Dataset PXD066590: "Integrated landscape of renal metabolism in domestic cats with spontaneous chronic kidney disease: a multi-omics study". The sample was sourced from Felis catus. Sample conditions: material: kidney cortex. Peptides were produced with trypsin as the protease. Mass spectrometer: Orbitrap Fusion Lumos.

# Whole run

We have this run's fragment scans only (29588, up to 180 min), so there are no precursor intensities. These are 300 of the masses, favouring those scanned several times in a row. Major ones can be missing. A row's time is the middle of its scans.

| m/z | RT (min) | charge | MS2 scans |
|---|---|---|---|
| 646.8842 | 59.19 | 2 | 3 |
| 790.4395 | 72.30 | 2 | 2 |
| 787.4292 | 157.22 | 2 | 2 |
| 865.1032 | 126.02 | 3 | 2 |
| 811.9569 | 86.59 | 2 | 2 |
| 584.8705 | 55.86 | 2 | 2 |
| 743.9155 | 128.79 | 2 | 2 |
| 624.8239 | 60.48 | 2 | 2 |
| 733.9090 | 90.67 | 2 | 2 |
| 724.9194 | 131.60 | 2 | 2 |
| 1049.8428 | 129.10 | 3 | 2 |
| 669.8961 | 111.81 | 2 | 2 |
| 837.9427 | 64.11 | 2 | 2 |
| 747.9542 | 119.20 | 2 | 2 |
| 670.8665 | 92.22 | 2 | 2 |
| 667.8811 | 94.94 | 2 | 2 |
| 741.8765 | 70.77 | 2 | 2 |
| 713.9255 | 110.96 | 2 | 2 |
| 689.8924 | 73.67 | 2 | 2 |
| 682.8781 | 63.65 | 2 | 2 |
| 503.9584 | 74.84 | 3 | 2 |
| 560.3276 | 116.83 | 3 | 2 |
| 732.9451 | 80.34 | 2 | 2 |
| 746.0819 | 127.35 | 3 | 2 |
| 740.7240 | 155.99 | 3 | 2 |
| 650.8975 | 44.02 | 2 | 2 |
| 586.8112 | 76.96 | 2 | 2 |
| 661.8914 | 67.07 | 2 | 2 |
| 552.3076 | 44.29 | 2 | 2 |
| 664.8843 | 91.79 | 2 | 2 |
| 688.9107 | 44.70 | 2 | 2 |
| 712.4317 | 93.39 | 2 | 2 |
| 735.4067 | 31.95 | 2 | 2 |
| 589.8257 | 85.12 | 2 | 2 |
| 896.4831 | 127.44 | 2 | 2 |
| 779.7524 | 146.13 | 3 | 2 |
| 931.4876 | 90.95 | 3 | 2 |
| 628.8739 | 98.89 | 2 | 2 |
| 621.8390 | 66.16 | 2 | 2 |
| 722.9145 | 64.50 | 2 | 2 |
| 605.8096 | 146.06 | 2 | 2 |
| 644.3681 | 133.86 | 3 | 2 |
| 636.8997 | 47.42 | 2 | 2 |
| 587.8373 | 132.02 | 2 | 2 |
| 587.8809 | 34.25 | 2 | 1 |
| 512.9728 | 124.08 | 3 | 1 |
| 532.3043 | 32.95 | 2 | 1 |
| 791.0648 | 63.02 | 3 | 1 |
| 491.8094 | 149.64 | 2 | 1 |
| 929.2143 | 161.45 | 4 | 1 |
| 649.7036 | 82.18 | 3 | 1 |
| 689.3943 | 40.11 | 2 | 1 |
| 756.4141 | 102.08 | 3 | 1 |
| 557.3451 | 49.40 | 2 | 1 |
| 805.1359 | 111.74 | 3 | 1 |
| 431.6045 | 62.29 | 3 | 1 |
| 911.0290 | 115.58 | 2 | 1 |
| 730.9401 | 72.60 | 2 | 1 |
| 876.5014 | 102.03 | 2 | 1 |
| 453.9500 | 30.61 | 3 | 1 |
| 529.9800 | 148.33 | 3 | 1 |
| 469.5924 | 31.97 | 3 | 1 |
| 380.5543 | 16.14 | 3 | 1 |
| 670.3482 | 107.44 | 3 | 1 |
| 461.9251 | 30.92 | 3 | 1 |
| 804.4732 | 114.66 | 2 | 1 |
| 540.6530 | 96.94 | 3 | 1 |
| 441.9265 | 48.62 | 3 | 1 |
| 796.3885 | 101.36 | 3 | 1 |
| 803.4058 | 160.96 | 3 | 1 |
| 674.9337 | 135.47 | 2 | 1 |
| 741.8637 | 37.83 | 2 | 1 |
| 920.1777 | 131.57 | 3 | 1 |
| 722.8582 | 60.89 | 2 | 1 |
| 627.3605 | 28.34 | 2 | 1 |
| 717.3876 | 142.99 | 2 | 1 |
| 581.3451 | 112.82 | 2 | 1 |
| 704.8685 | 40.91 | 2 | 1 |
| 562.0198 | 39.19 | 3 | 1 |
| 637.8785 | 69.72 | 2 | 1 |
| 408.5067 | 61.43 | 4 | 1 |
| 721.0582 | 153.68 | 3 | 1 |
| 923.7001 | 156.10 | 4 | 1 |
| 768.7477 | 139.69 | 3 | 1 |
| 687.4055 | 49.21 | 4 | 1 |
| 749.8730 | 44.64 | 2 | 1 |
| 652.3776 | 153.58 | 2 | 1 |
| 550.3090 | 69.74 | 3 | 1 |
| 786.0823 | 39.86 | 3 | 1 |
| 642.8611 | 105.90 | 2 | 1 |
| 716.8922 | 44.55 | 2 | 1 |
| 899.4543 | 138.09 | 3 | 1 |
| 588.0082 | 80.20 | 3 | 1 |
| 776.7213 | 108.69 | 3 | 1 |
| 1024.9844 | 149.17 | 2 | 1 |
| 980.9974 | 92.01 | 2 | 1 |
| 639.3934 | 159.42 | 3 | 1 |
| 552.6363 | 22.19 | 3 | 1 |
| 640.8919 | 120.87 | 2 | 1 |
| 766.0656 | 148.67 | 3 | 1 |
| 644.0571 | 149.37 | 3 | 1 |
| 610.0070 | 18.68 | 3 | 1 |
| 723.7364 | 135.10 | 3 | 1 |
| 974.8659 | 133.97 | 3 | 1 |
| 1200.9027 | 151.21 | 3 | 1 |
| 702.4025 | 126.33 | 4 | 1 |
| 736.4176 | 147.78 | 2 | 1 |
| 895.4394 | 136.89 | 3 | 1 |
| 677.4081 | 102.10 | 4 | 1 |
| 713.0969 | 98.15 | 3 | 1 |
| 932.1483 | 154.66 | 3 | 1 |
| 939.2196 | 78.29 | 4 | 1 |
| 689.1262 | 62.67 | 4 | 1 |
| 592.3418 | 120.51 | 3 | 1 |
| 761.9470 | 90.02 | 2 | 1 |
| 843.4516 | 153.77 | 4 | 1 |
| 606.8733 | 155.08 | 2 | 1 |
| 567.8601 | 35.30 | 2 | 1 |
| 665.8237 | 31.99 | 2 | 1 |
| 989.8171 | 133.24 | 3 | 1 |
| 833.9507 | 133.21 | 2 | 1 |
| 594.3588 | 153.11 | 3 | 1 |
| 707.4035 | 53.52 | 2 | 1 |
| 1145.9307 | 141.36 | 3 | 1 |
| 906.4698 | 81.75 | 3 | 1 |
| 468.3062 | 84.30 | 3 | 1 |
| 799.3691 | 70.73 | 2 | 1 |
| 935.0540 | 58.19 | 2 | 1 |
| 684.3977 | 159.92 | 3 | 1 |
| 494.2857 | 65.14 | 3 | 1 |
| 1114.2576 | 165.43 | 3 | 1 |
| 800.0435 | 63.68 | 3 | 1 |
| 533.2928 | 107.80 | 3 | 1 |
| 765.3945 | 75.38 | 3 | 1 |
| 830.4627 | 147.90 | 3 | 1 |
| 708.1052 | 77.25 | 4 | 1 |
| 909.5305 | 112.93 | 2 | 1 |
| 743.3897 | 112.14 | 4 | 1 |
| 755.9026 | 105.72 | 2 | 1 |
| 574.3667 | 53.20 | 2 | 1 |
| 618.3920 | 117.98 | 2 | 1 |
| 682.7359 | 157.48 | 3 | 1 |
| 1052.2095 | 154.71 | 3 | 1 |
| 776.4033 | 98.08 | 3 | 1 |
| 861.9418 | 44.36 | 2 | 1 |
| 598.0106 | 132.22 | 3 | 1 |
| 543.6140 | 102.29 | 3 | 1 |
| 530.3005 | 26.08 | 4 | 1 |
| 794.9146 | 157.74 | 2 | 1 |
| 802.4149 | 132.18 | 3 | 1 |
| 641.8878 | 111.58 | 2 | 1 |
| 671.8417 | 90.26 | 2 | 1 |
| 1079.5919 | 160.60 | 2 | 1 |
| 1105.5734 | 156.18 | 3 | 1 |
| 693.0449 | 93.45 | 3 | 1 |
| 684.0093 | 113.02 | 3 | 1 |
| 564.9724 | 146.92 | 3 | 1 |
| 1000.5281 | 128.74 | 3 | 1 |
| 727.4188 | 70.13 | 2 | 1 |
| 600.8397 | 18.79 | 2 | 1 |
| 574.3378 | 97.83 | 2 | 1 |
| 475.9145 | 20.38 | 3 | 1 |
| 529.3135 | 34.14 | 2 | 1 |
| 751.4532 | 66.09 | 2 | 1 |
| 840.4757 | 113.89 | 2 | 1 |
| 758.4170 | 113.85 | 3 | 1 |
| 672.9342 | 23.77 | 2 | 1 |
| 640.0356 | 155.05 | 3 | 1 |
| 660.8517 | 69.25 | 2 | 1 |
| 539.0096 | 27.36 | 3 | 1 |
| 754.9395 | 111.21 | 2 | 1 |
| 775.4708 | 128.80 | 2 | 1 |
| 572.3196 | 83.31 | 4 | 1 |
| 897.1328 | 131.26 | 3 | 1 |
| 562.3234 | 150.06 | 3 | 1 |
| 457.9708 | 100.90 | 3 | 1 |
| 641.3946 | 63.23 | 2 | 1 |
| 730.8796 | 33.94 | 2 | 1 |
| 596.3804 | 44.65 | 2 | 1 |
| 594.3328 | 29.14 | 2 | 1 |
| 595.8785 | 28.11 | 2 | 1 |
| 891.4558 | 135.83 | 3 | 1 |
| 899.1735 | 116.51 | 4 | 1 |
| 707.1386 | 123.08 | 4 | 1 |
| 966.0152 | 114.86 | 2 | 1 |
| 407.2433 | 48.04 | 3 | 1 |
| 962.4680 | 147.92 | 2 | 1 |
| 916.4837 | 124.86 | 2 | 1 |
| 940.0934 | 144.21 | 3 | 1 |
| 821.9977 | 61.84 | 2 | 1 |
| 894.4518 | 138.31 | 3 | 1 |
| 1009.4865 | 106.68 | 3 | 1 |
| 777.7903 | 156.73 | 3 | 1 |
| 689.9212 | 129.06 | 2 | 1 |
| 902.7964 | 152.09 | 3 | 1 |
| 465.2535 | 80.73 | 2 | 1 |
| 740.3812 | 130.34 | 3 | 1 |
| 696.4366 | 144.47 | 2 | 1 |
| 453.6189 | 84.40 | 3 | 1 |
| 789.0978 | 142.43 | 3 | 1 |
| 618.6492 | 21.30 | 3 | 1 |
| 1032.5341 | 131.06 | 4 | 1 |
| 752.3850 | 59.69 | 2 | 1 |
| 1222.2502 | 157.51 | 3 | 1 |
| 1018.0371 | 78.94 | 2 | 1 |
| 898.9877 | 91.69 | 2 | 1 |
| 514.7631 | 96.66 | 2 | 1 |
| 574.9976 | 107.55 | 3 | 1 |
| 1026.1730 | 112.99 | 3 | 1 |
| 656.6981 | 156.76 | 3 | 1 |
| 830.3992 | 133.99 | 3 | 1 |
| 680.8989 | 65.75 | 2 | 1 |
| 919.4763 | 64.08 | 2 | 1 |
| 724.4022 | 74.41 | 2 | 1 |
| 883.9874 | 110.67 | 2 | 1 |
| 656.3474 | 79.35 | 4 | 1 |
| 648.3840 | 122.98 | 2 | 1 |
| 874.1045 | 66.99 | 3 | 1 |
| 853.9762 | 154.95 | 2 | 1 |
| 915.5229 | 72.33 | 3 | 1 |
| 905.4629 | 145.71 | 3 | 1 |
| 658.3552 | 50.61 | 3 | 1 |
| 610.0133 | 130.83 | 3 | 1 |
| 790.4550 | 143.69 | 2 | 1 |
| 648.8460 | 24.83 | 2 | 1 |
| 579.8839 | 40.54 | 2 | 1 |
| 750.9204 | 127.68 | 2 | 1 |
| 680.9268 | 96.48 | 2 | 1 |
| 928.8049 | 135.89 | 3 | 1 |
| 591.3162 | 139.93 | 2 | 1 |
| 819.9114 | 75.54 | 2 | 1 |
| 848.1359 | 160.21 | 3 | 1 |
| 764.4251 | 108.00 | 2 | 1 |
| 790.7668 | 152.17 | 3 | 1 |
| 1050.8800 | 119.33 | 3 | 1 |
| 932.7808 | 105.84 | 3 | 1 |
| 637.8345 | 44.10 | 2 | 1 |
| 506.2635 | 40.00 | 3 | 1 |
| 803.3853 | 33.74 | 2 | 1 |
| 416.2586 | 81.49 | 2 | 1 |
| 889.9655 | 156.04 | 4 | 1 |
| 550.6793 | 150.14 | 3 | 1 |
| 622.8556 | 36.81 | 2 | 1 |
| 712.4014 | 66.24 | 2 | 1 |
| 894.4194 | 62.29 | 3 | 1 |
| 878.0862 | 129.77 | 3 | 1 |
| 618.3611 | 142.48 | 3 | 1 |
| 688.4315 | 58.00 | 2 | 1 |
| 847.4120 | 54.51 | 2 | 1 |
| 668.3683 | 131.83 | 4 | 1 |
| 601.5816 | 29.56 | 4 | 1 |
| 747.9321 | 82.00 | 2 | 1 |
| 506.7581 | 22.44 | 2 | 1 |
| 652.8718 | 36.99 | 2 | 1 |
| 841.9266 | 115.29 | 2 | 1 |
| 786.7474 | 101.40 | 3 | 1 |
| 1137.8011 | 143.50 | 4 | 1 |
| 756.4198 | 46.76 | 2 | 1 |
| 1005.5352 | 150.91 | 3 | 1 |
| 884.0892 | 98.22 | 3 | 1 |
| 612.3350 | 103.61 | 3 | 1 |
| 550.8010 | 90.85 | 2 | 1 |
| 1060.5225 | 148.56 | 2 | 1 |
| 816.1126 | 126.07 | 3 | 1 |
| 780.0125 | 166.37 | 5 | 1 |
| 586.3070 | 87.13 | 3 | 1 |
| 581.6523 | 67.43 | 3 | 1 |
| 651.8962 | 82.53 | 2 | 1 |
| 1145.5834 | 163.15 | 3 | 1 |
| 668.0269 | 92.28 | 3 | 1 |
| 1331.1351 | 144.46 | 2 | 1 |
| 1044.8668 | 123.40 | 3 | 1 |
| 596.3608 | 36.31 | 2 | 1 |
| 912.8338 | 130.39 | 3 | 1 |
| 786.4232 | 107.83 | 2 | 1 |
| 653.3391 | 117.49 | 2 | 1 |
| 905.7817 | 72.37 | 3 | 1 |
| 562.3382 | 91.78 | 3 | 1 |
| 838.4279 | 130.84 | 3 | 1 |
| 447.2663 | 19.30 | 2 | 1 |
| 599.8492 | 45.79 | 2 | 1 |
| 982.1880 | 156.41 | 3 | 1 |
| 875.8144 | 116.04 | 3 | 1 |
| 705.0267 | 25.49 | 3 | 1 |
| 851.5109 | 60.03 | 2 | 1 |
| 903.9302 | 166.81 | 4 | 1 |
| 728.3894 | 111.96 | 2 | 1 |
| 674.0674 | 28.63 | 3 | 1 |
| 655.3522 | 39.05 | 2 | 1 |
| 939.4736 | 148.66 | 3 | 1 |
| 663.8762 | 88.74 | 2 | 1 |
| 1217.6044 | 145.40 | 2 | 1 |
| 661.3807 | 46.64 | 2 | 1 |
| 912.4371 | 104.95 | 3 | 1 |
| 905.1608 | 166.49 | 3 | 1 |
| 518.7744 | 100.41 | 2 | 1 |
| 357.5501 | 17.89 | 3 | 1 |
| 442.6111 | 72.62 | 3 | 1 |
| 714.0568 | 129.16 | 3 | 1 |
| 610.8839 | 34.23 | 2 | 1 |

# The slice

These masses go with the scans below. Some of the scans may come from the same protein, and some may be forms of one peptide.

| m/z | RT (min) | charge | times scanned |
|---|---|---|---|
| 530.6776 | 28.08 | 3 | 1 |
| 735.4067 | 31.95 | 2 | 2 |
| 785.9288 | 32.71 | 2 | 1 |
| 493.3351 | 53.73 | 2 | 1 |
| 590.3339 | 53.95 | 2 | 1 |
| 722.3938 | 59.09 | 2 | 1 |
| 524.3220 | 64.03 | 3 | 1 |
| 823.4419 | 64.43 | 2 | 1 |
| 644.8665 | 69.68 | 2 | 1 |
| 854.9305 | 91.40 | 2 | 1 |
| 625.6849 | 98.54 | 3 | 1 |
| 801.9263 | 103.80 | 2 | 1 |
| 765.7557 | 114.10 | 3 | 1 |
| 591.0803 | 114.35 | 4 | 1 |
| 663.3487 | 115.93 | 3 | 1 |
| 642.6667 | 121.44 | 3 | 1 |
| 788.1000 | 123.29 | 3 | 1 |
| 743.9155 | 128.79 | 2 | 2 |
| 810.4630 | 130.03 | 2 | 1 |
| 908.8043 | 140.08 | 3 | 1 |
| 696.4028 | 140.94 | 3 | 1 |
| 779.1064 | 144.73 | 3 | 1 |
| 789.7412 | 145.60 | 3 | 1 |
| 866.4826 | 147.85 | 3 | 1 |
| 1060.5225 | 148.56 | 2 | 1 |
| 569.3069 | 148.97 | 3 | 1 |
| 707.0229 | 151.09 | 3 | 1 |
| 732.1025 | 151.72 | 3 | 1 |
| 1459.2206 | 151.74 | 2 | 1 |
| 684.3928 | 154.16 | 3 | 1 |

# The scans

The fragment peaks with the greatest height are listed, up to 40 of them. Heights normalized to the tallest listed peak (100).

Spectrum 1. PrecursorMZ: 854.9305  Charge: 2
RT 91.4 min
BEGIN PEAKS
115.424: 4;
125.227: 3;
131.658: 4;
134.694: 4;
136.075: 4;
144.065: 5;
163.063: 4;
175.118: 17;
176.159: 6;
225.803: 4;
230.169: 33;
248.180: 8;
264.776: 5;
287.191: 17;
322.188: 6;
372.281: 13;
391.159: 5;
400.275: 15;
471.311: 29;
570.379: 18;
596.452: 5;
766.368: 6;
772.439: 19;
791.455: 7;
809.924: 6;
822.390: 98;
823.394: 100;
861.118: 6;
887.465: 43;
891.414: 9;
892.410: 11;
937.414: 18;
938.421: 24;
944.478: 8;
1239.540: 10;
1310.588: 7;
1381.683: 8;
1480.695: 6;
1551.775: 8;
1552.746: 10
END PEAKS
Match: (+229.16)-GLAVSDN(+0.98)GPC(+57.02)LGYR
Match confidence: firm
Assignments: 136.08 -> immonium Y | 175.12 -> y1 | 230.17 -> tag ion | 287.19 -> b1 | 372.28 -> a2 | 400.28 -> b2 | 471.31 -> b3 | 570.38 -> b4 | 772.44 -> b6 | 822.39 -> y7 | 823.39 -> y7 M+1 | 887.47 -> b7 | 937.41 -> y8 | 944.48 -> b8

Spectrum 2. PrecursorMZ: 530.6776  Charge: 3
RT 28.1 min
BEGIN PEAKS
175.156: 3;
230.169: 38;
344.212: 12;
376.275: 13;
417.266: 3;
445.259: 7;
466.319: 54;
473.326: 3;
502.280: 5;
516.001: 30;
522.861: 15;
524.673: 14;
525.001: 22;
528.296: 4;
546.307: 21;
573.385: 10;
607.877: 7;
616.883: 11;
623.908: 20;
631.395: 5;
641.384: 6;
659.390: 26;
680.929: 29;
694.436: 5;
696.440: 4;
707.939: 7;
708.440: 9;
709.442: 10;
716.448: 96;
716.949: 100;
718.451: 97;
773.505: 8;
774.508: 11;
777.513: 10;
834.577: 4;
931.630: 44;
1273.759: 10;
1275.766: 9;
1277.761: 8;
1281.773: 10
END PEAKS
Match: (+229.16)-NTTIPTK(+229.16)K(+229.16)
Match confidence: firm
Assignments: 230.17 -> tag ion | 344.21 -> b1 | 376.28 -> y1 | 417.27 -> a2 | 445.26 -> b2 | 466.32 -> y4++ | 522.86 -> y5++ | 524.67 -> prec-H2O+++ | 525.00 -> prec-NH3+++ | 528.30 -> b3-H2O | 546.31 -> b3 | 573.39 -> y6++ | 607.88 -> b7++ | 623.91 -> y7++ | 631.40 -> a4 | 641.38 -> b4-H2O | 659.39 -> b4 | 834.58 -> y3 | 931.63 -> y4

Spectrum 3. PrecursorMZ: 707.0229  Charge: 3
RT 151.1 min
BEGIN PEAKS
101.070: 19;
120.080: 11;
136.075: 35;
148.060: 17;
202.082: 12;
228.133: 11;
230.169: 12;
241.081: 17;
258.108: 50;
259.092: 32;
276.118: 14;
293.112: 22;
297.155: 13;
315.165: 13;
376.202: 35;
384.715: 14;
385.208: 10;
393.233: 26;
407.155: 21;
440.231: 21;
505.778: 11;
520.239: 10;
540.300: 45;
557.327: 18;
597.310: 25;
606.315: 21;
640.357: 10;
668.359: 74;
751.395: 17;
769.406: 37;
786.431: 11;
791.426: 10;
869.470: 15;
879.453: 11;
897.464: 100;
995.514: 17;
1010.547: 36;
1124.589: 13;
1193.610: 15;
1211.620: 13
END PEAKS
Match: (+229.16)-YFQTQINSLYENIQE
Match confidence: firm
Assignments: 101.07 -> immonium Q | 120.08 -> immonium F | 136.08 -> immonium Y | 148.06 -> y1 | 202.08 -> int. NS | 228.13 -> int. IN | 230.17 -> tag ion | 258.11 -> y2-H2O | 259.09 -> y2-NH3 | 276.12 -> y2 | 293.11 -> int. YE | 297.16 -> int. INS-H2O | 315.17 -> int. INS | 393.23 -> b1 | 407.16 -> int. YEN | 520.24 -> int. LYEN | 540.30 -> b2 | 640.36 -> a3 | 668.36 -> b3 | 751.40 -> b4-H2O | 769.41 -> b4 | 869.47 -> a5 | 879.45 -> b5-H2O | 897.46 -> b5 | 1010.55 -> b6 | 1124.59 -> b7 | 1193.61 -> b8-H2O | 1211.62 -> b8

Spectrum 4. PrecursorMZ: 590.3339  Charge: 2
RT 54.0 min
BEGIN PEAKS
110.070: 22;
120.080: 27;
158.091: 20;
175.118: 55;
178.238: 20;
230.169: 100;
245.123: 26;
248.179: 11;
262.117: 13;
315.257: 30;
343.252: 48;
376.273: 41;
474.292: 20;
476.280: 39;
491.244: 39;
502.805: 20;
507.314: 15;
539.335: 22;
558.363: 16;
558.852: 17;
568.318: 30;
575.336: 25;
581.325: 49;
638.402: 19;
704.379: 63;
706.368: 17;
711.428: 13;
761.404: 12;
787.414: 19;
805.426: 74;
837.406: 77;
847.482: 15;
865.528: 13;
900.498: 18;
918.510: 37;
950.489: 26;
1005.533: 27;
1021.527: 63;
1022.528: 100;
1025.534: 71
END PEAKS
Match: (+229.16)-IMTETLSR
Match confidence: firm
Assignments: 158.09 -> y1-NH3 | 175.12 -> y1 | 230.17 -> tag ion | 245.12 -> y2-NH3 | 315.26 -> a1 | 343.25 -> b1 | 474.29 -> b2 | 476.28 -> y4 | 575.34 -> b3 | 581.33 -> prec-H2O++ | 704.38 -> b4 | 706.37 -> y6 | 787.41 -> b5-H2O | 805.43 -> b5 | 837.41 -> y7 | 900.50 -> b6-H2O | 918.51 -> b6 | 1005.53 -> b7

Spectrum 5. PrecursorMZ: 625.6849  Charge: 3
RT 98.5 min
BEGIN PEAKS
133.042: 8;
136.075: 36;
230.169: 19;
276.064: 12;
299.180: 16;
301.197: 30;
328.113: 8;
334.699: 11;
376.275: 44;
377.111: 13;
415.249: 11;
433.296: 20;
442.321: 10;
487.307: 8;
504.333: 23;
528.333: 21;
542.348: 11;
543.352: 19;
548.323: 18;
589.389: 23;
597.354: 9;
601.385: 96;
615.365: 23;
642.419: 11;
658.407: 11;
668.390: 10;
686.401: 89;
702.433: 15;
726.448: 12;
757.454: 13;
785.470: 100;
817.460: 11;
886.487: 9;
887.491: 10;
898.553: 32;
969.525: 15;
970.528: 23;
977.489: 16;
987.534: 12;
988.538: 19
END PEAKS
Match: (+229.16)-ANISAVIC(+57.02)DTPQK(+229.16)
Match confidence: firm
Assignments: 133.04 -> immonium C(cam) | 230.17 -> tag ion | 276.06 -> int. C(+57.02)D | 301.20 -> y3++ | 376.28 -> y1 | 377.11 -> int. C(+57.02)DT | 415.25 -> b2 | 487.31 -> y2-NH3 | 504.33 -> y2 | 528.33 -> b3 | 597.35 -> b4-H2O | 601.39 -> y3 | 615.37 -> b4 | 658.41 -> a5 | 668.39 -> b5-H2O | 686.40 -> b5 | 702.43 -> y4 | 785.47 -> b6 | 817.46 -> y5 | 898.55 -> b7 | 977.49 -> y6

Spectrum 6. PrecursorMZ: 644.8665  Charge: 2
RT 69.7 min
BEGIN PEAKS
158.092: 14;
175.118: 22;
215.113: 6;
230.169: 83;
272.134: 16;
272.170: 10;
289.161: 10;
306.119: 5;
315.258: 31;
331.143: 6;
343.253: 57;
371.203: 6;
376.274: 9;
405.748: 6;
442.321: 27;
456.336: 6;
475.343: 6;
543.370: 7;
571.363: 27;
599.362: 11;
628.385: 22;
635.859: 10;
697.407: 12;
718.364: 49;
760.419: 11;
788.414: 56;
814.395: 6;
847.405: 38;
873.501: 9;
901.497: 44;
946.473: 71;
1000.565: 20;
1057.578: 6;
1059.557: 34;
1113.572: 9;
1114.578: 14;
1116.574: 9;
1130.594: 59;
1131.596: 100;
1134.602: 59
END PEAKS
Match: (+229.16)-LVEGC(+57.02)LVGGR
Match confidence: firm
Assignments: 158.09 -> y1-NH3 | 175.12 -> y1 | 215.11 -> y2-NH3 | 230.17 -> tag ion | 272.13 -> y3-NH3 | 289.16 -> y3 | 315.26 -> a1 | 331.14 -> int. GC(+57.02)L | 343.25 -> b1 | 371.20 -> y4-NH3 | 442.32 -> b2 | 543.37 -> a3 | 571.36 -> b3 | 628.39 -> b4 | 635.86 -> prec-H2O++ | 718.36 -> y7 | 760.42 -> a5 | 788.41 -> b5 | 847.41 -> y8 | 873.50 -> a6 | 901.50 -> b6 | 946.47 -> y9 | 1000.57 -> b7 | 1057.58 -> b8

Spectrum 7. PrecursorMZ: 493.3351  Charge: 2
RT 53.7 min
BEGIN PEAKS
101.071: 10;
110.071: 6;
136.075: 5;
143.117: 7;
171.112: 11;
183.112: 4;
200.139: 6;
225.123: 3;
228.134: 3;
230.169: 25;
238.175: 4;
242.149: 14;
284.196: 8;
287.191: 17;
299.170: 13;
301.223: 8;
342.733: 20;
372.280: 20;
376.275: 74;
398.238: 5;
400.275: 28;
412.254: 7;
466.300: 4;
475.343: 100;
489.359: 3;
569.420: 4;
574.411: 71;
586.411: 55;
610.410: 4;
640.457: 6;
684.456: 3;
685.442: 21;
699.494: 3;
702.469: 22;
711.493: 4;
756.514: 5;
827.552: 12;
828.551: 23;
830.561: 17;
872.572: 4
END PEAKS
Match: no confident match

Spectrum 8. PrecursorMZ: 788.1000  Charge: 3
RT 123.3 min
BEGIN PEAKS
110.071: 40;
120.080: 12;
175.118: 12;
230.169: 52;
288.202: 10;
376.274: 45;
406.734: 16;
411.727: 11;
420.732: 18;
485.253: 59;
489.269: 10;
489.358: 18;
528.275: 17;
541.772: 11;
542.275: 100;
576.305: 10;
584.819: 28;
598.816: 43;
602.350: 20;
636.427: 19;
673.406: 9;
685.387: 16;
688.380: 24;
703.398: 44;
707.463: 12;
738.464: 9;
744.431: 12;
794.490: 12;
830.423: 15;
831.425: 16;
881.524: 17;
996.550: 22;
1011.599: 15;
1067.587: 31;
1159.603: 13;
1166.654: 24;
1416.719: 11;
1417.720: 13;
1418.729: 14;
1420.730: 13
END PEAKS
Match: (+229.16)-GAMLTHENIVAN(+0.98)SSAFLK(+229.16)
Match confidence: firm
Assignments: 110.07 -> immonium H | 120.08 -> immonium F | 230.17 -> tag ion | 376.27 -> y1 | 411.73 -> b6-H2O++ | 420.73 -> b6++ | 485.25 -> b7++ | 489.27 -> b3 | 489.36 -> y2 | 542.28 -> b8++ | 598.82 -> b9++ | 602.35 -> b4 | 636.43 -> y3 | 685.39 -> b5-H2O | 703.40 -> b5 | 707.46 -> y4 | 794.49 -> y5 | 881.52 -> y6 | 996.55 -> y7 | 1067.59 -> y8 | 1166.65 -> y9

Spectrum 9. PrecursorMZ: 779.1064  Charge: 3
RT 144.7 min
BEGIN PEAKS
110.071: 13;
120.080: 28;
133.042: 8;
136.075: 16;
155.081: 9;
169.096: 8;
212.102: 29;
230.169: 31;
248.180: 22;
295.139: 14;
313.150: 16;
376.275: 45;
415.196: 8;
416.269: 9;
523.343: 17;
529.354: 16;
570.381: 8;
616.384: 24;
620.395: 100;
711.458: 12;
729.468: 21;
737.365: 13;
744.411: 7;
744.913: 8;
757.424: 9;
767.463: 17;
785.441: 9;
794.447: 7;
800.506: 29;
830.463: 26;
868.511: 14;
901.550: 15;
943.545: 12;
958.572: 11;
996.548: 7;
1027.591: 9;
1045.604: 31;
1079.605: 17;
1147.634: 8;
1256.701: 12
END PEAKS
Match: (+229.16)-SVISLATGSPNPNTFPFK(+229.16)
Match confidence: firm
Assignments: 120.08 -> immonium F | 212.10 -> int. PN | 230.17 -> tag ion | 295.14 -> int. PNT-H2O | 313.15 -> int. PNT | 376.28 -> y1 | 416.27 -> b2 | 523.34 -> y2 | 529.35 -> b3 | 616.38 -> b4 | 620.40 -> y3 | 711.46 -> b5-H2O | 729.47 -> b5 | 767.46 -> y4 | 800.51 -> b6 | 868.51 -> y5 | 901.55 -> b7 | 958.57 -> b8 | 1027.59 -> b9-H2O | 1045.60 -> b9 | 1079.61 -> y7 | 1256.70 -> b11

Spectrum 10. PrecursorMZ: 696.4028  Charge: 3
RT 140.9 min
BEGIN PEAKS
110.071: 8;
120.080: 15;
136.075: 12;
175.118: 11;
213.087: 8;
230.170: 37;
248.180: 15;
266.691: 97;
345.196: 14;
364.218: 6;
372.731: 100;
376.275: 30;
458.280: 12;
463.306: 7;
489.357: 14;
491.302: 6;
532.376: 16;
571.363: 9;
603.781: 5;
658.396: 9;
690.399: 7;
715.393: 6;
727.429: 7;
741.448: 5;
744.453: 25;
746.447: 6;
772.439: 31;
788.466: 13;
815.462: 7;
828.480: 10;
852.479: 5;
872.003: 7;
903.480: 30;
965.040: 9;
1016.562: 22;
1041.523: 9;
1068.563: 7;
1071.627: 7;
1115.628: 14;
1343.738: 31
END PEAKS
Match: (+229.16)-DLLSNMLVIDPDK(+229.16)R
Match confidence: firm
Assignments: 175.12 -> y1 | 213.09 -> int. DP | 230.17 -> tag ion | 266.69 -> y2++ | 345.20 -> b1 | 364.22 -> y4-NH3++ | 372.73 -> y4++ | 458.28 -> b2 | 532.38 -> y2 | 571.36 -> b3 | 658.40 -> b4 | 690.40 -> prec-H2O+++ | 727.43 -> y4-NH3 | 744.45 -> y4 | 772.44 -> b5 | 815.46 -> y12++ | 872.00 -> y13++ | 903.48 -> b6 | 1016.56 -> b7 | 1071.63 -> y7 | 1115.63 -> b8 | 1343.74 -> b10

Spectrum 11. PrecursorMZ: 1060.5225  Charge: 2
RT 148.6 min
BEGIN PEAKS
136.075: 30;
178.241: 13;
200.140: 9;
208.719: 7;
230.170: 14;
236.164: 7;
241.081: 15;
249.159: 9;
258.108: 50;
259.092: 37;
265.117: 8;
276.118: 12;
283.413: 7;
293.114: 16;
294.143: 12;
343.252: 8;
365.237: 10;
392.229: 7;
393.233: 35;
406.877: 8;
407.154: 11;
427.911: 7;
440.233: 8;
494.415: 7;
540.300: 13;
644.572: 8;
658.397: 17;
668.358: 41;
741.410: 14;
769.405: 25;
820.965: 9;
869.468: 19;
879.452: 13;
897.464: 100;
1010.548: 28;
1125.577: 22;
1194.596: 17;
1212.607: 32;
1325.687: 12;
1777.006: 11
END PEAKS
Relative to scan 3, this peptide measures about 0.98 Da heavier. The peaks in common include scan 3's b1, b2, b3, b4, b5, b6 and y2. Moved by the same mass: that scan's b7 to 1125.58, b8 to 1212.61.
Match: (+229.16)-YFQTQIN(+0.98)SLYENIQE
Match confidence: firm
Assignments: 136.08 -> immonium Y | 230.17 -> tag ion | 258.11 -> y2-H2O | 259.09 -> y2-NH3 | 265.12 -> int. YE-CO | 276.12 -> y2 | 293.11 -> int. YE | 365.24 -> a1 | 393.23 -> b1 | 407.15 -> int. YEN | 540.30 -> b2 | 668.36 -> b3 | 741.41 -> a4 | 769.41 -> b4 | 869.47 -> a5 | 879.45 -> b5-H2O | 897.46 -> b5 | 1010.55 -> b6 | 1125.58 -> b7 | 1194.60 -> b8-H2O | 1212.61 -> b8 | 1325.69 -> b9

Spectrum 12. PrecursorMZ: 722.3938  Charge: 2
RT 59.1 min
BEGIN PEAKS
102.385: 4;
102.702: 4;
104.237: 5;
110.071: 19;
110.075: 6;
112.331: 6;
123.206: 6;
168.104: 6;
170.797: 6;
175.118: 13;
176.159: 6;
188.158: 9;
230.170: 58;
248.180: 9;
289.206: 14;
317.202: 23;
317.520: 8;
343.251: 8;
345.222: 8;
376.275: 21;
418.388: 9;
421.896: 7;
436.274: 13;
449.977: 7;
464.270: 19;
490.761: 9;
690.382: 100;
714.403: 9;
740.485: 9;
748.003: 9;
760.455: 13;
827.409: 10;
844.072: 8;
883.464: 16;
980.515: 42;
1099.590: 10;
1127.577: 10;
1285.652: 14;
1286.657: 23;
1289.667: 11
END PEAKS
Match: (+229.16)-SFPPPGSAEGLR
Match confidence: good
Assignments: 175.12 -> y1 | 230.17 -> tag ion | 289.21 -> a1 | 317.20 -> b1 | 345.22 -> y3 | 436.27 -> a2 | 464.27 -> b2 | 490.76 -> y10++ | 883.46 -> y9 | 980.52 -> y10 | 1127.58 -> y11

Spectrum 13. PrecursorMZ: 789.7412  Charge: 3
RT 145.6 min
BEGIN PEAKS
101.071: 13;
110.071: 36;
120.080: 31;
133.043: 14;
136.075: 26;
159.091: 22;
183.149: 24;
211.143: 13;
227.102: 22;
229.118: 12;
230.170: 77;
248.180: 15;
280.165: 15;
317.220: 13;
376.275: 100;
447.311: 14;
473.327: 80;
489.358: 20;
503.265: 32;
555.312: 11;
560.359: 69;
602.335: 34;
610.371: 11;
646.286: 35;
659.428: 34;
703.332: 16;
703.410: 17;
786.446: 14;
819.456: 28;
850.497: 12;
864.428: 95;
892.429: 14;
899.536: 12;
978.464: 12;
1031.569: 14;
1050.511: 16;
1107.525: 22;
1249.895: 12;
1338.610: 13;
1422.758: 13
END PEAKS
Match: (+229.16)-ASDVFDWGSSGPLC(+57.02)VSPK(+229.16)
Match confidence: firm
Assignments: 120.08 -> immonium F | 133.04 -> immonium C(cam) | 159.09 -> immonium W | 183.15 -> int. PL-CO | 211.14 -> int. PL | 230.17 -> tag ion | 376.28 -> y1 | 473.33 -> y2 | 503.27 -> b3 | 560.36 -> y3 | 602.34 -> b4 | 659.43 -> y4 | 819.46 -> y5 | 864.43 -> b6 | 1050.51 -> b7 | 1107.53 -> b8 | 1338.61 -> b11

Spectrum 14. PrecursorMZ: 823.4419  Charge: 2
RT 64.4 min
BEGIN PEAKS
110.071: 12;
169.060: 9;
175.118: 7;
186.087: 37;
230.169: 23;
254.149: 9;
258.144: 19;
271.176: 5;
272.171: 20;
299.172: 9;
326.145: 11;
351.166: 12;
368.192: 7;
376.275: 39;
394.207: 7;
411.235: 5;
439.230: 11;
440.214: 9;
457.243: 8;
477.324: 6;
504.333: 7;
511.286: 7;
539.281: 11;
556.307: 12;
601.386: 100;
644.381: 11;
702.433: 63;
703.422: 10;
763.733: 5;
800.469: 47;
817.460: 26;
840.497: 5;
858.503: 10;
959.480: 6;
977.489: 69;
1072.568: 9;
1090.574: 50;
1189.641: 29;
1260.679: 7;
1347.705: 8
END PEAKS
Against scan 5, the neutral mass is about 229.16 Da lighter. Shared peaks include scan 5's y1, y2, y3, y4, y5 and y6. Moved by the same mass: scan 5's b2 to 186.09, b3 to 299.17, b5 to 457.24, b6 to 556.31.
Match: ANISAVIC(+57.02)DTPQK(+229.16)
Match confidence: firm
Assignments: 169.06 -> b2-NH3 | 186.09 -> b2 | 230.17 -> tag ion | 258.14 -> int. SAV | 271.18 -> a3 | 299.17 -> b3 | 368.19 -> b4-H2O | 376.28 -> y1 | 439.23 -> b5-H2O | 440.21 -> b5-NH3 | 457.24 -> b5 | 504.33 -> y2 | 539.28 -> b6-NH3 | 556.31 -> b6 | 601.39 -> y3 | 702.43 -> y4 | 817.46 -> y5 | 959.48 -> y6-H2O | 977.49 -> y6 | 1072.57 -> y7-H2O | 1090.57 -> y7 | 1189.64 -> y8 | 1260.68 -> y9 | 1347.71 -> y10

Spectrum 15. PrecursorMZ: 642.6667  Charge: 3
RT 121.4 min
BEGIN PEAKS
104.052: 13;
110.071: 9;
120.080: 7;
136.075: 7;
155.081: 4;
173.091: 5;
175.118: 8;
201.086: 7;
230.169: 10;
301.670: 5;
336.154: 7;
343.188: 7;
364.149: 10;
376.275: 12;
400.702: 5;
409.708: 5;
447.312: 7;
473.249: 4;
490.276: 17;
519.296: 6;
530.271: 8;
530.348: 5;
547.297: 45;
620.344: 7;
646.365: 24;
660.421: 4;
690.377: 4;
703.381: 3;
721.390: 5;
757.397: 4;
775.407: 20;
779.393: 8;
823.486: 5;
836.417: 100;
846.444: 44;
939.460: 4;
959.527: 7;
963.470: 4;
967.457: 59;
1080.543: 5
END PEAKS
Match: (+229.16)-STTTTDMIAEVGPAFR
Match confidence: firm
Assignments: 104.05 -> immonium M | 120.08 -> immonium F | 155.08 -> int. GP | 173.09 -> int. AE-CO | 175.12 -> y1 | 201.09 -> int. AE | 230.17 -> tag ion | 473.25 -> y4-NH3 | 490.28 -> y4 | 519.30 -> b3 | 530.27 -> y5-NH3 | 547.30 -> y5 | 620.34 -> b4 | 646.37 -> y6 | 703.38 -> b5-H2O | 721.39 -> b5 | 757.40 -> y7-H2O | 775.41 -> y7 | 836.42 -> b6 | 846.44 -> y8 | 939.46 -> a7 | 959.53 -> y9 | 967.46 -> b7 | 1080.54 -> b8

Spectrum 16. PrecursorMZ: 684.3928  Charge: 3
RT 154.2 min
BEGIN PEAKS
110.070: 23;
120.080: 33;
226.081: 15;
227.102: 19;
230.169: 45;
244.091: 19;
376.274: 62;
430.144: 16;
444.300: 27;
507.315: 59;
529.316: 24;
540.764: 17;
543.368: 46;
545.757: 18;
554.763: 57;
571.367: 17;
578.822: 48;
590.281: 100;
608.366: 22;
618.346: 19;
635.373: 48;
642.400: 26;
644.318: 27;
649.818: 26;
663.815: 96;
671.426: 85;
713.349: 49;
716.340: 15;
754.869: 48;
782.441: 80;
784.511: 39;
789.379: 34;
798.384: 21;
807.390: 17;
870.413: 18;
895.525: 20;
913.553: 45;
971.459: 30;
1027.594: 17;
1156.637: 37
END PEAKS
Match: (+229.16)-TIVQLENEIFQMK(+229.16)
Match confidence: firm
Assignments: 120.08 -> immonium F | 226.08 -> int. EN-H2O | 230.17 -> tag ion | 244.09 -> int. EN | 376.27 -> y1 | 444.30 -> b2 | 507.32 -> y2 | 543.37 -> b3 | 618.35 -> y3-NH3 | 635.37 -> y3 | 671.43 -> b4 | 782.44 -> y4 | 784.51 -> b5 | 895.53 -> y5 | 913.55 -> b6 | 1027.59 -> b7 | 1156.64 -> b8

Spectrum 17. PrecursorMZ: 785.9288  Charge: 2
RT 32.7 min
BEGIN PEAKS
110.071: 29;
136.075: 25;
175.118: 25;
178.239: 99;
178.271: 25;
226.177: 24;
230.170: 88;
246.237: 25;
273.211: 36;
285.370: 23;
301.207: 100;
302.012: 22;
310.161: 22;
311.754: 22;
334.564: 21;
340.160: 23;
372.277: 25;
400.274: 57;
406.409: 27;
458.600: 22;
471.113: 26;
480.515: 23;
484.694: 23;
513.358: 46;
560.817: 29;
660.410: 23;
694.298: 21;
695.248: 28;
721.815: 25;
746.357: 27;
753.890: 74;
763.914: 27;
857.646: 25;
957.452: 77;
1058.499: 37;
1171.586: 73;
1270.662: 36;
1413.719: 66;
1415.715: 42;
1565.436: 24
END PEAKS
Match: (+229.16)-AVLTPNHGEFTR
Match confidence: firm
Assignments: 110.07 -> immonium H | 175.12 -> y1 | 230.17 -> tag ion | 273.21 -> a1 | 301.21 -> b1 | 372.28 -> a2 | 400.27 -> b2 | 513.36 -> b3 | 746.36 -> y6 | 957.45 -> y8 | 1058.50 -> y9 | 1171.59 -> y10 | 1270.66 -> y11

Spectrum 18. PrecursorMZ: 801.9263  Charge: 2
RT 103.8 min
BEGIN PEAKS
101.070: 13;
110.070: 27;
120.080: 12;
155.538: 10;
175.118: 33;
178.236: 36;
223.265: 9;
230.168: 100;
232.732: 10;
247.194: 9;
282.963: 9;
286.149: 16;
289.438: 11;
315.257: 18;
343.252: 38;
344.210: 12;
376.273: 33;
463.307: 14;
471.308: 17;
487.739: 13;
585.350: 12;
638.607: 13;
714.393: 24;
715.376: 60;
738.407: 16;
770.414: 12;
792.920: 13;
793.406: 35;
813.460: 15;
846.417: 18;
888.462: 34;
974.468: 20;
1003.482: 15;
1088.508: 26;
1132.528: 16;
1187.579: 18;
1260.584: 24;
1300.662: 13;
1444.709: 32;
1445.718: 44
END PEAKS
Match: (+229.16)-LQEDMQNVLQR
Match confidence: firm
Assignments: 101.07 -> immonium Q | 175.12 -> y1 | 230.17 -> tag ion | 286.15 -> y2-NH3 | 315.26 -> a1 | 343.25 -> b1 | 471.31 -> b2 | 715.38 -> b4 | 792.92 -> prec-H2O++ | 793.41 -> prec-NH3++ | 846.42 -> b5 | 888.46 -> y7 | 974.47 -> b6 | 1003.48 -> y8 | 1088.51 -> b7 | 1132.53 -> y9 | 1187.58 -> b8 | 1260.58 -> y10 | 1300.66 -> b9

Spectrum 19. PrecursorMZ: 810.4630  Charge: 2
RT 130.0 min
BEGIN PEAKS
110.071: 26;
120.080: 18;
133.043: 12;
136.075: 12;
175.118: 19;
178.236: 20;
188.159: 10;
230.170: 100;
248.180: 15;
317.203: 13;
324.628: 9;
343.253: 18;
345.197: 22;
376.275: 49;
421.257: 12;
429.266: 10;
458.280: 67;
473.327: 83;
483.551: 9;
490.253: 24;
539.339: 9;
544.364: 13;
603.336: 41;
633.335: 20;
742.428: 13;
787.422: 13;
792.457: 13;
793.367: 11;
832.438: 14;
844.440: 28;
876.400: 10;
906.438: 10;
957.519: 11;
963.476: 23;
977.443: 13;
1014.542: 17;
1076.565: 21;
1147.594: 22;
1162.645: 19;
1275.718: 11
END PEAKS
Match: unidentified

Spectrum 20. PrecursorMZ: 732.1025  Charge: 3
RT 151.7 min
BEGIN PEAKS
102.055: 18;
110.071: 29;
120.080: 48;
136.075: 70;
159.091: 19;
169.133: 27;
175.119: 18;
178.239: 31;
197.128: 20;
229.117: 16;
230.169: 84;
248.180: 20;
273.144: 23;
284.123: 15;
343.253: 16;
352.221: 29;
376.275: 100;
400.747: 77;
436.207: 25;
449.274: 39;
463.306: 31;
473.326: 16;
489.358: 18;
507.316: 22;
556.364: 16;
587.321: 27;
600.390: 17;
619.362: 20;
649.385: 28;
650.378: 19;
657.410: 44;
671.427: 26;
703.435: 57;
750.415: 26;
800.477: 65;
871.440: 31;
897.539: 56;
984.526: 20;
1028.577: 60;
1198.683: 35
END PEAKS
Match: (+229.16)-LGSIAEIDLGVPPPVMK(+229.16)
Match confidence: firm
Assignments: 102.06 -> immonium E | 169.13 -> int. VP-CO | 197.13 -> int. VP | 229.12 -> int. ID | 230.17 -> tag ion | 343.25 -> b1 | 352.22 -> y4++ | 376.28 -> y1 | 400.75 -> y5++ | 449.27 -> y6++ | 507.32 -> y2 | 600.39 -> b4 | 671.43 -> b5 | 703.44 -> y4 | 800.48 -> b6 | 897.54 -> y6 | 1028.58 -> b8 | 1198.68 -> b10

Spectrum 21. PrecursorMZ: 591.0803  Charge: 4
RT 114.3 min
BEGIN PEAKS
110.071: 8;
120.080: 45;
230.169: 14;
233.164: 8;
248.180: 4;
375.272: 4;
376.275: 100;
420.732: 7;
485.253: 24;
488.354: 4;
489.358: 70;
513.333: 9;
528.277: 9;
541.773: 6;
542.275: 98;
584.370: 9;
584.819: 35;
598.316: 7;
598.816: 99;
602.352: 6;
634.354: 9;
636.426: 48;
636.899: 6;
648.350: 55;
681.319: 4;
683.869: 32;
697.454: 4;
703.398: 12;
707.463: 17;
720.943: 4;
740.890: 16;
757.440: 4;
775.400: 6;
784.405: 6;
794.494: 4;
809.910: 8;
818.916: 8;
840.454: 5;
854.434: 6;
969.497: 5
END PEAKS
Against scan 8, this peptide measures about 0.99 Da lighter. Shared peaks include that scan's b7++, b8++, b9++, y1, y2, y3, y4 and y5.
Match: (+229.16)-GAMLTHENIVANSSAFLK(+229.16)
Match confidence: firm
Assignments: 110.07 -> immonium H | 120.08 -> immonium F | 230.17 -> tag ion | 376.28 -> y1 | 420.73 -> b6++ | 485.25 -> b7++ | 489.36 -> y2 | 542.28 -> b8++ | 598.82 -> b9++ | 602.35 -> b4 | 636.43 -> y3 | 648.35 -> b10++ | 683.87 -> b11++ | 703.40 -> b5 | 707.46 -> y4 | 740.89 -> b12++ | 775.40 -> b13-H2O++ | 784.41 -> b13++ | 794.49 -> y5 | 818.92 -> b14-H2O++ | 840.45 -> b6 | 854.43 -> b15-H2O++ | 969.50 -> b7

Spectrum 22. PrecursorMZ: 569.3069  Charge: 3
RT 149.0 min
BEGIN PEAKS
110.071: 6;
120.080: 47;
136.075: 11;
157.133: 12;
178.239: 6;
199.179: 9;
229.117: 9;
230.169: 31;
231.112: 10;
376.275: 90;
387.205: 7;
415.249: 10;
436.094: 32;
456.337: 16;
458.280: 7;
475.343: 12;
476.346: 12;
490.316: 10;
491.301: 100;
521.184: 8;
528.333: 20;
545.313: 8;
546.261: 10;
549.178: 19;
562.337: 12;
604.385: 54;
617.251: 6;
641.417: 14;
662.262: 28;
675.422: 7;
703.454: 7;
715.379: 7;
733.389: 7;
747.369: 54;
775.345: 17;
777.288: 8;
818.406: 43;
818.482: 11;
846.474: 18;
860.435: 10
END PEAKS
Match: LIC(+57.02)C(+57.02)DILDVLDK(+229.16)
Match confidence: firm
Assignments: 199.18 -> a2 | 230.17 -> tag ion | 376.28 -> y1 | 387.21 -> b3 | 436.09 -> int. C(+57.02)C(+57.02)D | 491.30 -> y2 | 549.18 -> int. IC(+57.02)C(+57.02)D | 604.39 -> y3 | 662.26 -> b5 | 703.45 -> y4 | 775.35 -> b6 | 818.48 -> y5

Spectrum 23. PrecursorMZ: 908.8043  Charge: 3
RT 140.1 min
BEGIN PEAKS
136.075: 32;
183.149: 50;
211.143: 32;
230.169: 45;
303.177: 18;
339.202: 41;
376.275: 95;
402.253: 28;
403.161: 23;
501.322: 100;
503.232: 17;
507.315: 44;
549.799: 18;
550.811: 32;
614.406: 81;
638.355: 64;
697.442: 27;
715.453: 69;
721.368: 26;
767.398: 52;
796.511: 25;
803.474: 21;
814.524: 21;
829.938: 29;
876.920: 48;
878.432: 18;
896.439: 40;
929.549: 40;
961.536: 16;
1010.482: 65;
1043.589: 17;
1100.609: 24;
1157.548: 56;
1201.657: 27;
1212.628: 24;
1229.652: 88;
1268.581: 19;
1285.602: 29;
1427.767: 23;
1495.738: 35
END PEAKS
Match: (+229.16)-TAVITVDNGEPIQFNEEMMK(+229.16)
Match confidence: firm
Assignments: 183.15 -> int. PI-CO | 211.14 -> int. PI | 230.17 -> tag ion | 339.20 -> int. PIQ | 376.28 -> y1 | 402.25 -> b2 | 501.32 -> b3 | 507.32 -> y2 | 614.41 -> b4 | 638.36 -> y3 | 697.44 -> b5-H2O | 715.45 -> b5 | 767.40 -> y4 | 796.51 -> b6-H2O | 814.52 -> b6 | 878.43 -> y5-H2O | 896.44 -> y5 | 929.55 -> b7 | 1010.48 -> y6 | 1043.59 -> b8 | 1100.61 -> b9 | 1157.55 -> y7 | 1201.66 -> a10 | 1212.63 -> b10-NH3 | 1229.65 -> b10 | 1268.58 -> y8-NH3 | 1285.60 -> y8 | 1495.74 -> y10

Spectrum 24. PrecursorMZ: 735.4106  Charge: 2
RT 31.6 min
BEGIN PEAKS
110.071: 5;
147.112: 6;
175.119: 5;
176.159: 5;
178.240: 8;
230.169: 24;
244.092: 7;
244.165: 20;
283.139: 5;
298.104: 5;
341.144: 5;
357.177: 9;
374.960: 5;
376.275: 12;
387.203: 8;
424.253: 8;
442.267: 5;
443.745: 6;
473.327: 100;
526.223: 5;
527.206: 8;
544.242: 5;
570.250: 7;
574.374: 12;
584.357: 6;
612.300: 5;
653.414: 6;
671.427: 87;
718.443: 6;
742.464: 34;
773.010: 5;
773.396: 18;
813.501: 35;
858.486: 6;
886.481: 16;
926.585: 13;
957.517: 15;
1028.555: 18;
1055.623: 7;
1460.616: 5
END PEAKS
Match: no peptide assigned

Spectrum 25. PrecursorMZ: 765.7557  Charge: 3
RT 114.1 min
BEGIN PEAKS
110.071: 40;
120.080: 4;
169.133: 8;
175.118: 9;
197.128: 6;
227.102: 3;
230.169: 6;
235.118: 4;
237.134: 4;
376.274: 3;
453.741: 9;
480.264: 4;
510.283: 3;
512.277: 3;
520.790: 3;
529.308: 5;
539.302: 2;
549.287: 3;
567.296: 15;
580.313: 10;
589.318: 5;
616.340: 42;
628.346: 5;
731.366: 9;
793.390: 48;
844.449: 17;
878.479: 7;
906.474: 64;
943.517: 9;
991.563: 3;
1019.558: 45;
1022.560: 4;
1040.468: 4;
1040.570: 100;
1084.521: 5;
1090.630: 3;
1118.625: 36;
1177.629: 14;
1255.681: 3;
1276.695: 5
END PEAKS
Match: (+229.16)-SYSPELIVHPVLDSPSAVR
Match confidence: firm
Assignments: 110.07 -> immonium H | 169.13 -> int. PV-CO | 175.12 -> y1 | 197.13 -> int. PV | 227.10 -> int. PE | 230.17 -> tag ion | 235.12 -> int. HP | 237.13 -> int. VH | 480.26 -> b2 | 512.28 -> y5-NH3 | 520.79 -> y10++ | 529.31 -> y5 | 539.30 -> a3 | 549.29 -> b3-H2O | 567.30 -> b3 | 580.31 -> y11-H2O++ | 589.32 -> y11++ | 616.34 -> y6 | 628.35 -> b9++ | 731.37 -> y7 | 793.39 -> b5 | 844.45 -> y8 | 878.48 -> a6 | 906.47 -> b6 | 943.52 -> y9 | 991.56 -> a7 | 1019.56 -> b7 | 1022.56 -> y10-H2O | 1040.57 -> y10 | 1090.63 -> a8 | 1118.63 -> b8 | 1177.63 -> y11 | 1255.68 -> b9 | 1276.70 -> y12

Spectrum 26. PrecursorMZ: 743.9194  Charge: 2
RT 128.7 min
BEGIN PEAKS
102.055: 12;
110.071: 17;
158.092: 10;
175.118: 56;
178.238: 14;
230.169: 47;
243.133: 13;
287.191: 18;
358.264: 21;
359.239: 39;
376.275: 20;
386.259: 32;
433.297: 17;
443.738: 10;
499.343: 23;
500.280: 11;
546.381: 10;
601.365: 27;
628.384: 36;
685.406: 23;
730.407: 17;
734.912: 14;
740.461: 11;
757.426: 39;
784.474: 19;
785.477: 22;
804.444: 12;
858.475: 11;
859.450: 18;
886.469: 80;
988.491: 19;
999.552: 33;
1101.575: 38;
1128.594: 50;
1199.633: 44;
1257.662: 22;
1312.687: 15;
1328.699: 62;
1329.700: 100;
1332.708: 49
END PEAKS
Match: (+229.16)-GVLEEELEAIR
Match confidence: firm
Assignments: 102.06 -> immonium E | 158.09 -> y1-NH3 | 175.12 -> y1 | 230.17 -> tag ion | 243.13 -> int. LE | 287.19 -> b1 | 358.26 -> a2 | 359.24 -> y3 | 386.26 -> b2 | 499.34 -> b3 | 601.37 -> y5 | 628.38 -> b4 | 730.41 -> y6 | 734.91 -> prec-H2O++ | 757.43 -> b5 | 858.48 -> a6 | 859.45 -> y7 | 886.47 -> b6 | 988.49 -> y8 | 999.55 -> b7 | 1101.58 -> y9 | 1128.59 -> b8 | 1199.63 -> b9

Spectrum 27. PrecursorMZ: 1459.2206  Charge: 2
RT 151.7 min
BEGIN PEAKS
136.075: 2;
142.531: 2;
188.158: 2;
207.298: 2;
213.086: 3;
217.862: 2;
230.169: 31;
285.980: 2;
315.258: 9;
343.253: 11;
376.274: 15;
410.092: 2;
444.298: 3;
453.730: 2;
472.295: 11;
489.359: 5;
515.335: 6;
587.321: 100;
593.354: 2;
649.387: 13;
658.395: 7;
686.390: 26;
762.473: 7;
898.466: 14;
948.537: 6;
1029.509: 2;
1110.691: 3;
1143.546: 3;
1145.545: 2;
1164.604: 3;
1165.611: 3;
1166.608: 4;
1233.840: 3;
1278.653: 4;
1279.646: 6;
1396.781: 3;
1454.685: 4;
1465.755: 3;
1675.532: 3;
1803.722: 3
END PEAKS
Match: (+229.16)-LEDVPDMNYFSVNSEGEIC(+57.02)IK(+229.16)
Match confidence: firm
Assignments: 136.08 -> immonium Y | 213.09 -> int. PD | 230.17 -> tag ion | 315.26 -> a1 | 343.25 -> b1 | 376.27 -> y1 | 444.30 -> a2 | 472.30 -> b2 | 489.36 -> y2 | 587.32 -> b3 | 649.39 -> y3 | 658.40 -> a4 | 686.39 -> b4 | 762.47 -> y4 | 898.47 -> b6 | 948.54 -> y6 | 1029.51 -> b7 | 1143.55 -> b8 | 1164.60 -> y8 | 1165.61 -> y8 M+1 | 1166.61 -> y8 M+2 | 1278.65 -> y9 | 1279.65 -> y9 M+1

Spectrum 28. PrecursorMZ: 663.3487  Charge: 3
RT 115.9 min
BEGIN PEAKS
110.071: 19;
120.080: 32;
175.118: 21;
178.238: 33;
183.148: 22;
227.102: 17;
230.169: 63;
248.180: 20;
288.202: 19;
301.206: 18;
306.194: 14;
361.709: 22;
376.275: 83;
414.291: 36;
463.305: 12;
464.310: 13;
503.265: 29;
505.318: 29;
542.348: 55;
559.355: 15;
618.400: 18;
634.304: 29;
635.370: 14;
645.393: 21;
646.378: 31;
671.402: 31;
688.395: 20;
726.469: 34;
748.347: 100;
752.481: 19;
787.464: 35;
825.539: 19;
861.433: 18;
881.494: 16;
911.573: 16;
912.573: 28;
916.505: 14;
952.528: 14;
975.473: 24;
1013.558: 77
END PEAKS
Match: (+229.16)-ESGMNLNPEVEGTLIR
Match confidence: firm
Assignments: 175.12 -> y1 | 230.17 -> tag ion | 288.20 -> y2 | 503.27 -> b3 | 559.36 -> y5 | 634.30 -> b4 | 688.40 -> y6 | 748.35 -> b5 | 787.46 -> y7 | 861.43 -> b6 | 916.51 -> y8 | 975.47 -> b7 | 1013.56 -> y9

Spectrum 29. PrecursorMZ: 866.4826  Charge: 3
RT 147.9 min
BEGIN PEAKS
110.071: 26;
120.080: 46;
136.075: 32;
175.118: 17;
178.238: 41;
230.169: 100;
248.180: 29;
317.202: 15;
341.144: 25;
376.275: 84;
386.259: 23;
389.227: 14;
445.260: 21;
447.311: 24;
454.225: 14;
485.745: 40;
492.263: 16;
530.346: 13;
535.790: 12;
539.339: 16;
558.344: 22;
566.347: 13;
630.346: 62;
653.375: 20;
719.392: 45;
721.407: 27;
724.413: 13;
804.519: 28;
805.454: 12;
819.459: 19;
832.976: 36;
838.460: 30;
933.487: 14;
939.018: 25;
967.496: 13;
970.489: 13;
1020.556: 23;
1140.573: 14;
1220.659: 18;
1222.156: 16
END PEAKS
Match: (+229.16)-SQLYPDVSLEEFRPFLAK(+229.16)
Match confidence: good
Assignments: 120.08 -> immonium F | 136.08 -> immonium Y | 230.17 -> tag ion | 317.20 -> b1 | 376.28 -> y1 | 445.26 -> b2 | 447.31 -> y2 | 530.35 -> a3 | 558.34 -> b3 | 721.41 -> b4 | 804.52 -> y5 | 832.98 -> y12++ | 933.49 -> b6 | 939.02 -> y14++ | 1020.56 -> y15++

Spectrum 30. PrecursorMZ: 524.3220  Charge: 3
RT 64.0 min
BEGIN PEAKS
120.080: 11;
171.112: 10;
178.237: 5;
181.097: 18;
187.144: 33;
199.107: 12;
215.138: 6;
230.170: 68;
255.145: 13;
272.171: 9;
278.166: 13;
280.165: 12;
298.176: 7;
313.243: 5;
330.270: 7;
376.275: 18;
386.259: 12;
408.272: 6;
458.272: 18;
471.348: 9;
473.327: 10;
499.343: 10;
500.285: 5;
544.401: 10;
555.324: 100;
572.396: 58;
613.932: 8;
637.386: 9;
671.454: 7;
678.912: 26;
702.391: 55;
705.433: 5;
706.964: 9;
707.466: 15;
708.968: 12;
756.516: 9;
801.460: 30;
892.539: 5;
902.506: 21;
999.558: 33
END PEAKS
Match: TLK(+229.16)PTVFPSVPR
Match confidence: firm
Assignments: 120.08 -> immonium F | 171.11 -> int. PT-CO | 181.10 -> int. PT-H2O | 187.14 -> a2 | 199.11 -> int. PT | 215.14 -> b2 | 230.17 -> tag ion | 255.15 -> y2-NH3 | 272.17 -> y2 | 278.17 -> y5++ | 280.17 -> int. PTV-H2O | 298.18 -> int. PTV | 458.27 -> y4 | 471.35 -> int. LK(+229.16) | 500.29 -> y9++ | 544.40 -> a3 | 555.32 -> y5 | 572.40 -> b3 | 678.91 -> y10++ | 702.39 -> y6 | 801.46 -> y7 | 902.51 -> y8 | 999.56 -> y9

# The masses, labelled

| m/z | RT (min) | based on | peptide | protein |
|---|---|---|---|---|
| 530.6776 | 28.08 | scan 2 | (+229.16)-NTTIPTK(+229.16)K(+229.16) | HSPA9 |
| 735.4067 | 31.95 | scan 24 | unlabelled | - |
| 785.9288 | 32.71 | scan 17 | (+229.16)-AVLTPNHGEFTR | CARKD |
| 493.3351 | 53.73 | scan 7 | unlabelled | - |
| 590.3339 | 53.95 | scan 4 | (+229.16)-IMTETLSR | AADAT |
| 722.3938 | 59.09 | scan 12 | (+229.16)-SFPPPGSAEGLR | CLNS1A |
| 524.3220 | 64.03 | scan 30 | TLK(+229.16)PTVFPSVPR | ACSL5 |
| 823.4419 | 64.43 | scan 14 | ANISAVIC(+57.02)DTPQK(+229.16) | ACSL5 |
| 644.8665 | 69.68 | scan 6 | (+229.16)-LVEGC(+57.02)LVGGR | NDUFV1 |
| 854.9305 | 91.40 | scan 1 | (+229.16)-GLAVSDN(+0.98)GPC(+57.02)LGYR | ACSL5 |
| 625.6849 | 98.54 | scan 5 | (+229.16)-ANISAVIC(+57.02)DTPQK(+229.16) | ACSL5 |
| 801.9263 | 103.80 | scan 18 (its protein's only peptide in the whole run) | (+229.16)-LQEDMQNVLQR | ACBD5 (rests on one peptide) |
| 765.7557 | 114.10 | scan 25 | (+229.16)-SYSPELIVHPVLDSPSAVR | CARKD |
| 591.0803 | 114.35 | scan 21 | (+229.16)-GAMLTHENIVANSSAFLK(+229.16) | ACSL5 |
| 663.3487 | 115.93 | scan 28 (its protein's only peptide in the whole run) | (+229.16)-ESGMNLNPEVEGTLIR | MRRF (rests on one peptide) |
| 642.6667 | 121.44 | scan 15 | (+229.16)-STTTTDMIAEVGPAFR | CARKD |
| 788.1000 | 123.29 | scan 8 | (+229.16)-GAMLTHENIVAN(+0.98)SSAFLK(+229.16) | ACSL5 |
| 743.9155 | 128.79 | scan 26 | (+229.16)-GVLEEELEAIR | GCAT |
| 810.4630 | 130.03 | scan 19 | unlabelled | - |
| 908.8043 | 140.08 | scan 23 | (+229.16)-TAVITVDNGEPIQFNEEMMK(+229.16) | AADAT |
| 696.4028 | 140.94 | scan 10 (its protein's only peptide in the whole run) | (+229.16)-DLLSNMLVIDPDK(+229.16)R | MAPK9 (rests on one peptide) |
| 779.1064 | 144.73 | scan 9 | (+229.16)-SVISLATGSPNPNTFPFK(+229.16) | AADAT |
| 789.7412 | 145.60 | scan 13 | (+229.16)-ASDVFDWGSSGPLC(+57.02)VSPK(+229.16) | CD93 |
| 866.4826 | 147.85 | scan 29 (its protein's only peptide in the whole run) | (+229.16)-SQLYPDVSLEEFRPFLAK(+229.16) | COMMD1 (rests on one peptide) |
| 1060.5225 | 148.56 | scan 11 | (+229.16)-YFQTQIN(+0.98)SLYENIQE | ACSL5 |
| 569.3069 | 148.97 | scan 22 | LIC(+57.02)C(+57.02)DILDVLDK(+229.16) | YWHAE |
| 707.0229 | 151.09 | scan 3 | (+229.16)-YFQTQINSLYENIQE | ACSL5 |
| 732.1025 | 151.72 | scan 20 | (+229.16)-LGSIAEIDLGVPPPVMK(+229.16) | SRRT |
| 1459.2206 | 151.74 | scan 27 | (+229.16)-LEDVPDMNYFSVNSEGEIC(+57.02)IK(+229.16) | ACSL5 |
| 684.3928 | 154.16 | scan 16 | (+229.16)-TIVQLENEIFQMK(+229.16) | BCAS2 |

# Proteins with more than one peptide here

- Scans 1, 3, 5, 8, 11, 14, 21, 27 and 30: 6 peptides of Long-chain-fatty-acid--CoA ligase (ACSL5, A0ABI7W132). These scans cover residues 137-150, 231-243, 323-340, 395-406, 529-549 and 722-736 of its 736 residues.
- Scans 4, 9 and 23: 3 peptides of Aminotransferase class I/classII large domain-containing protein (AADAT, A0ABI7WUM6). These scans cover residues 21-28 and 32-69 of its 425 residues.
- Scans 15, 17 and 25: 3 peptides of ATP-dependent (S)-NAD(P)H-hydrate dehydratase (CARKD, A0ABI7WHA6). These scans cover residues 89-107, 172-183 and 298-313 of its 318 residues.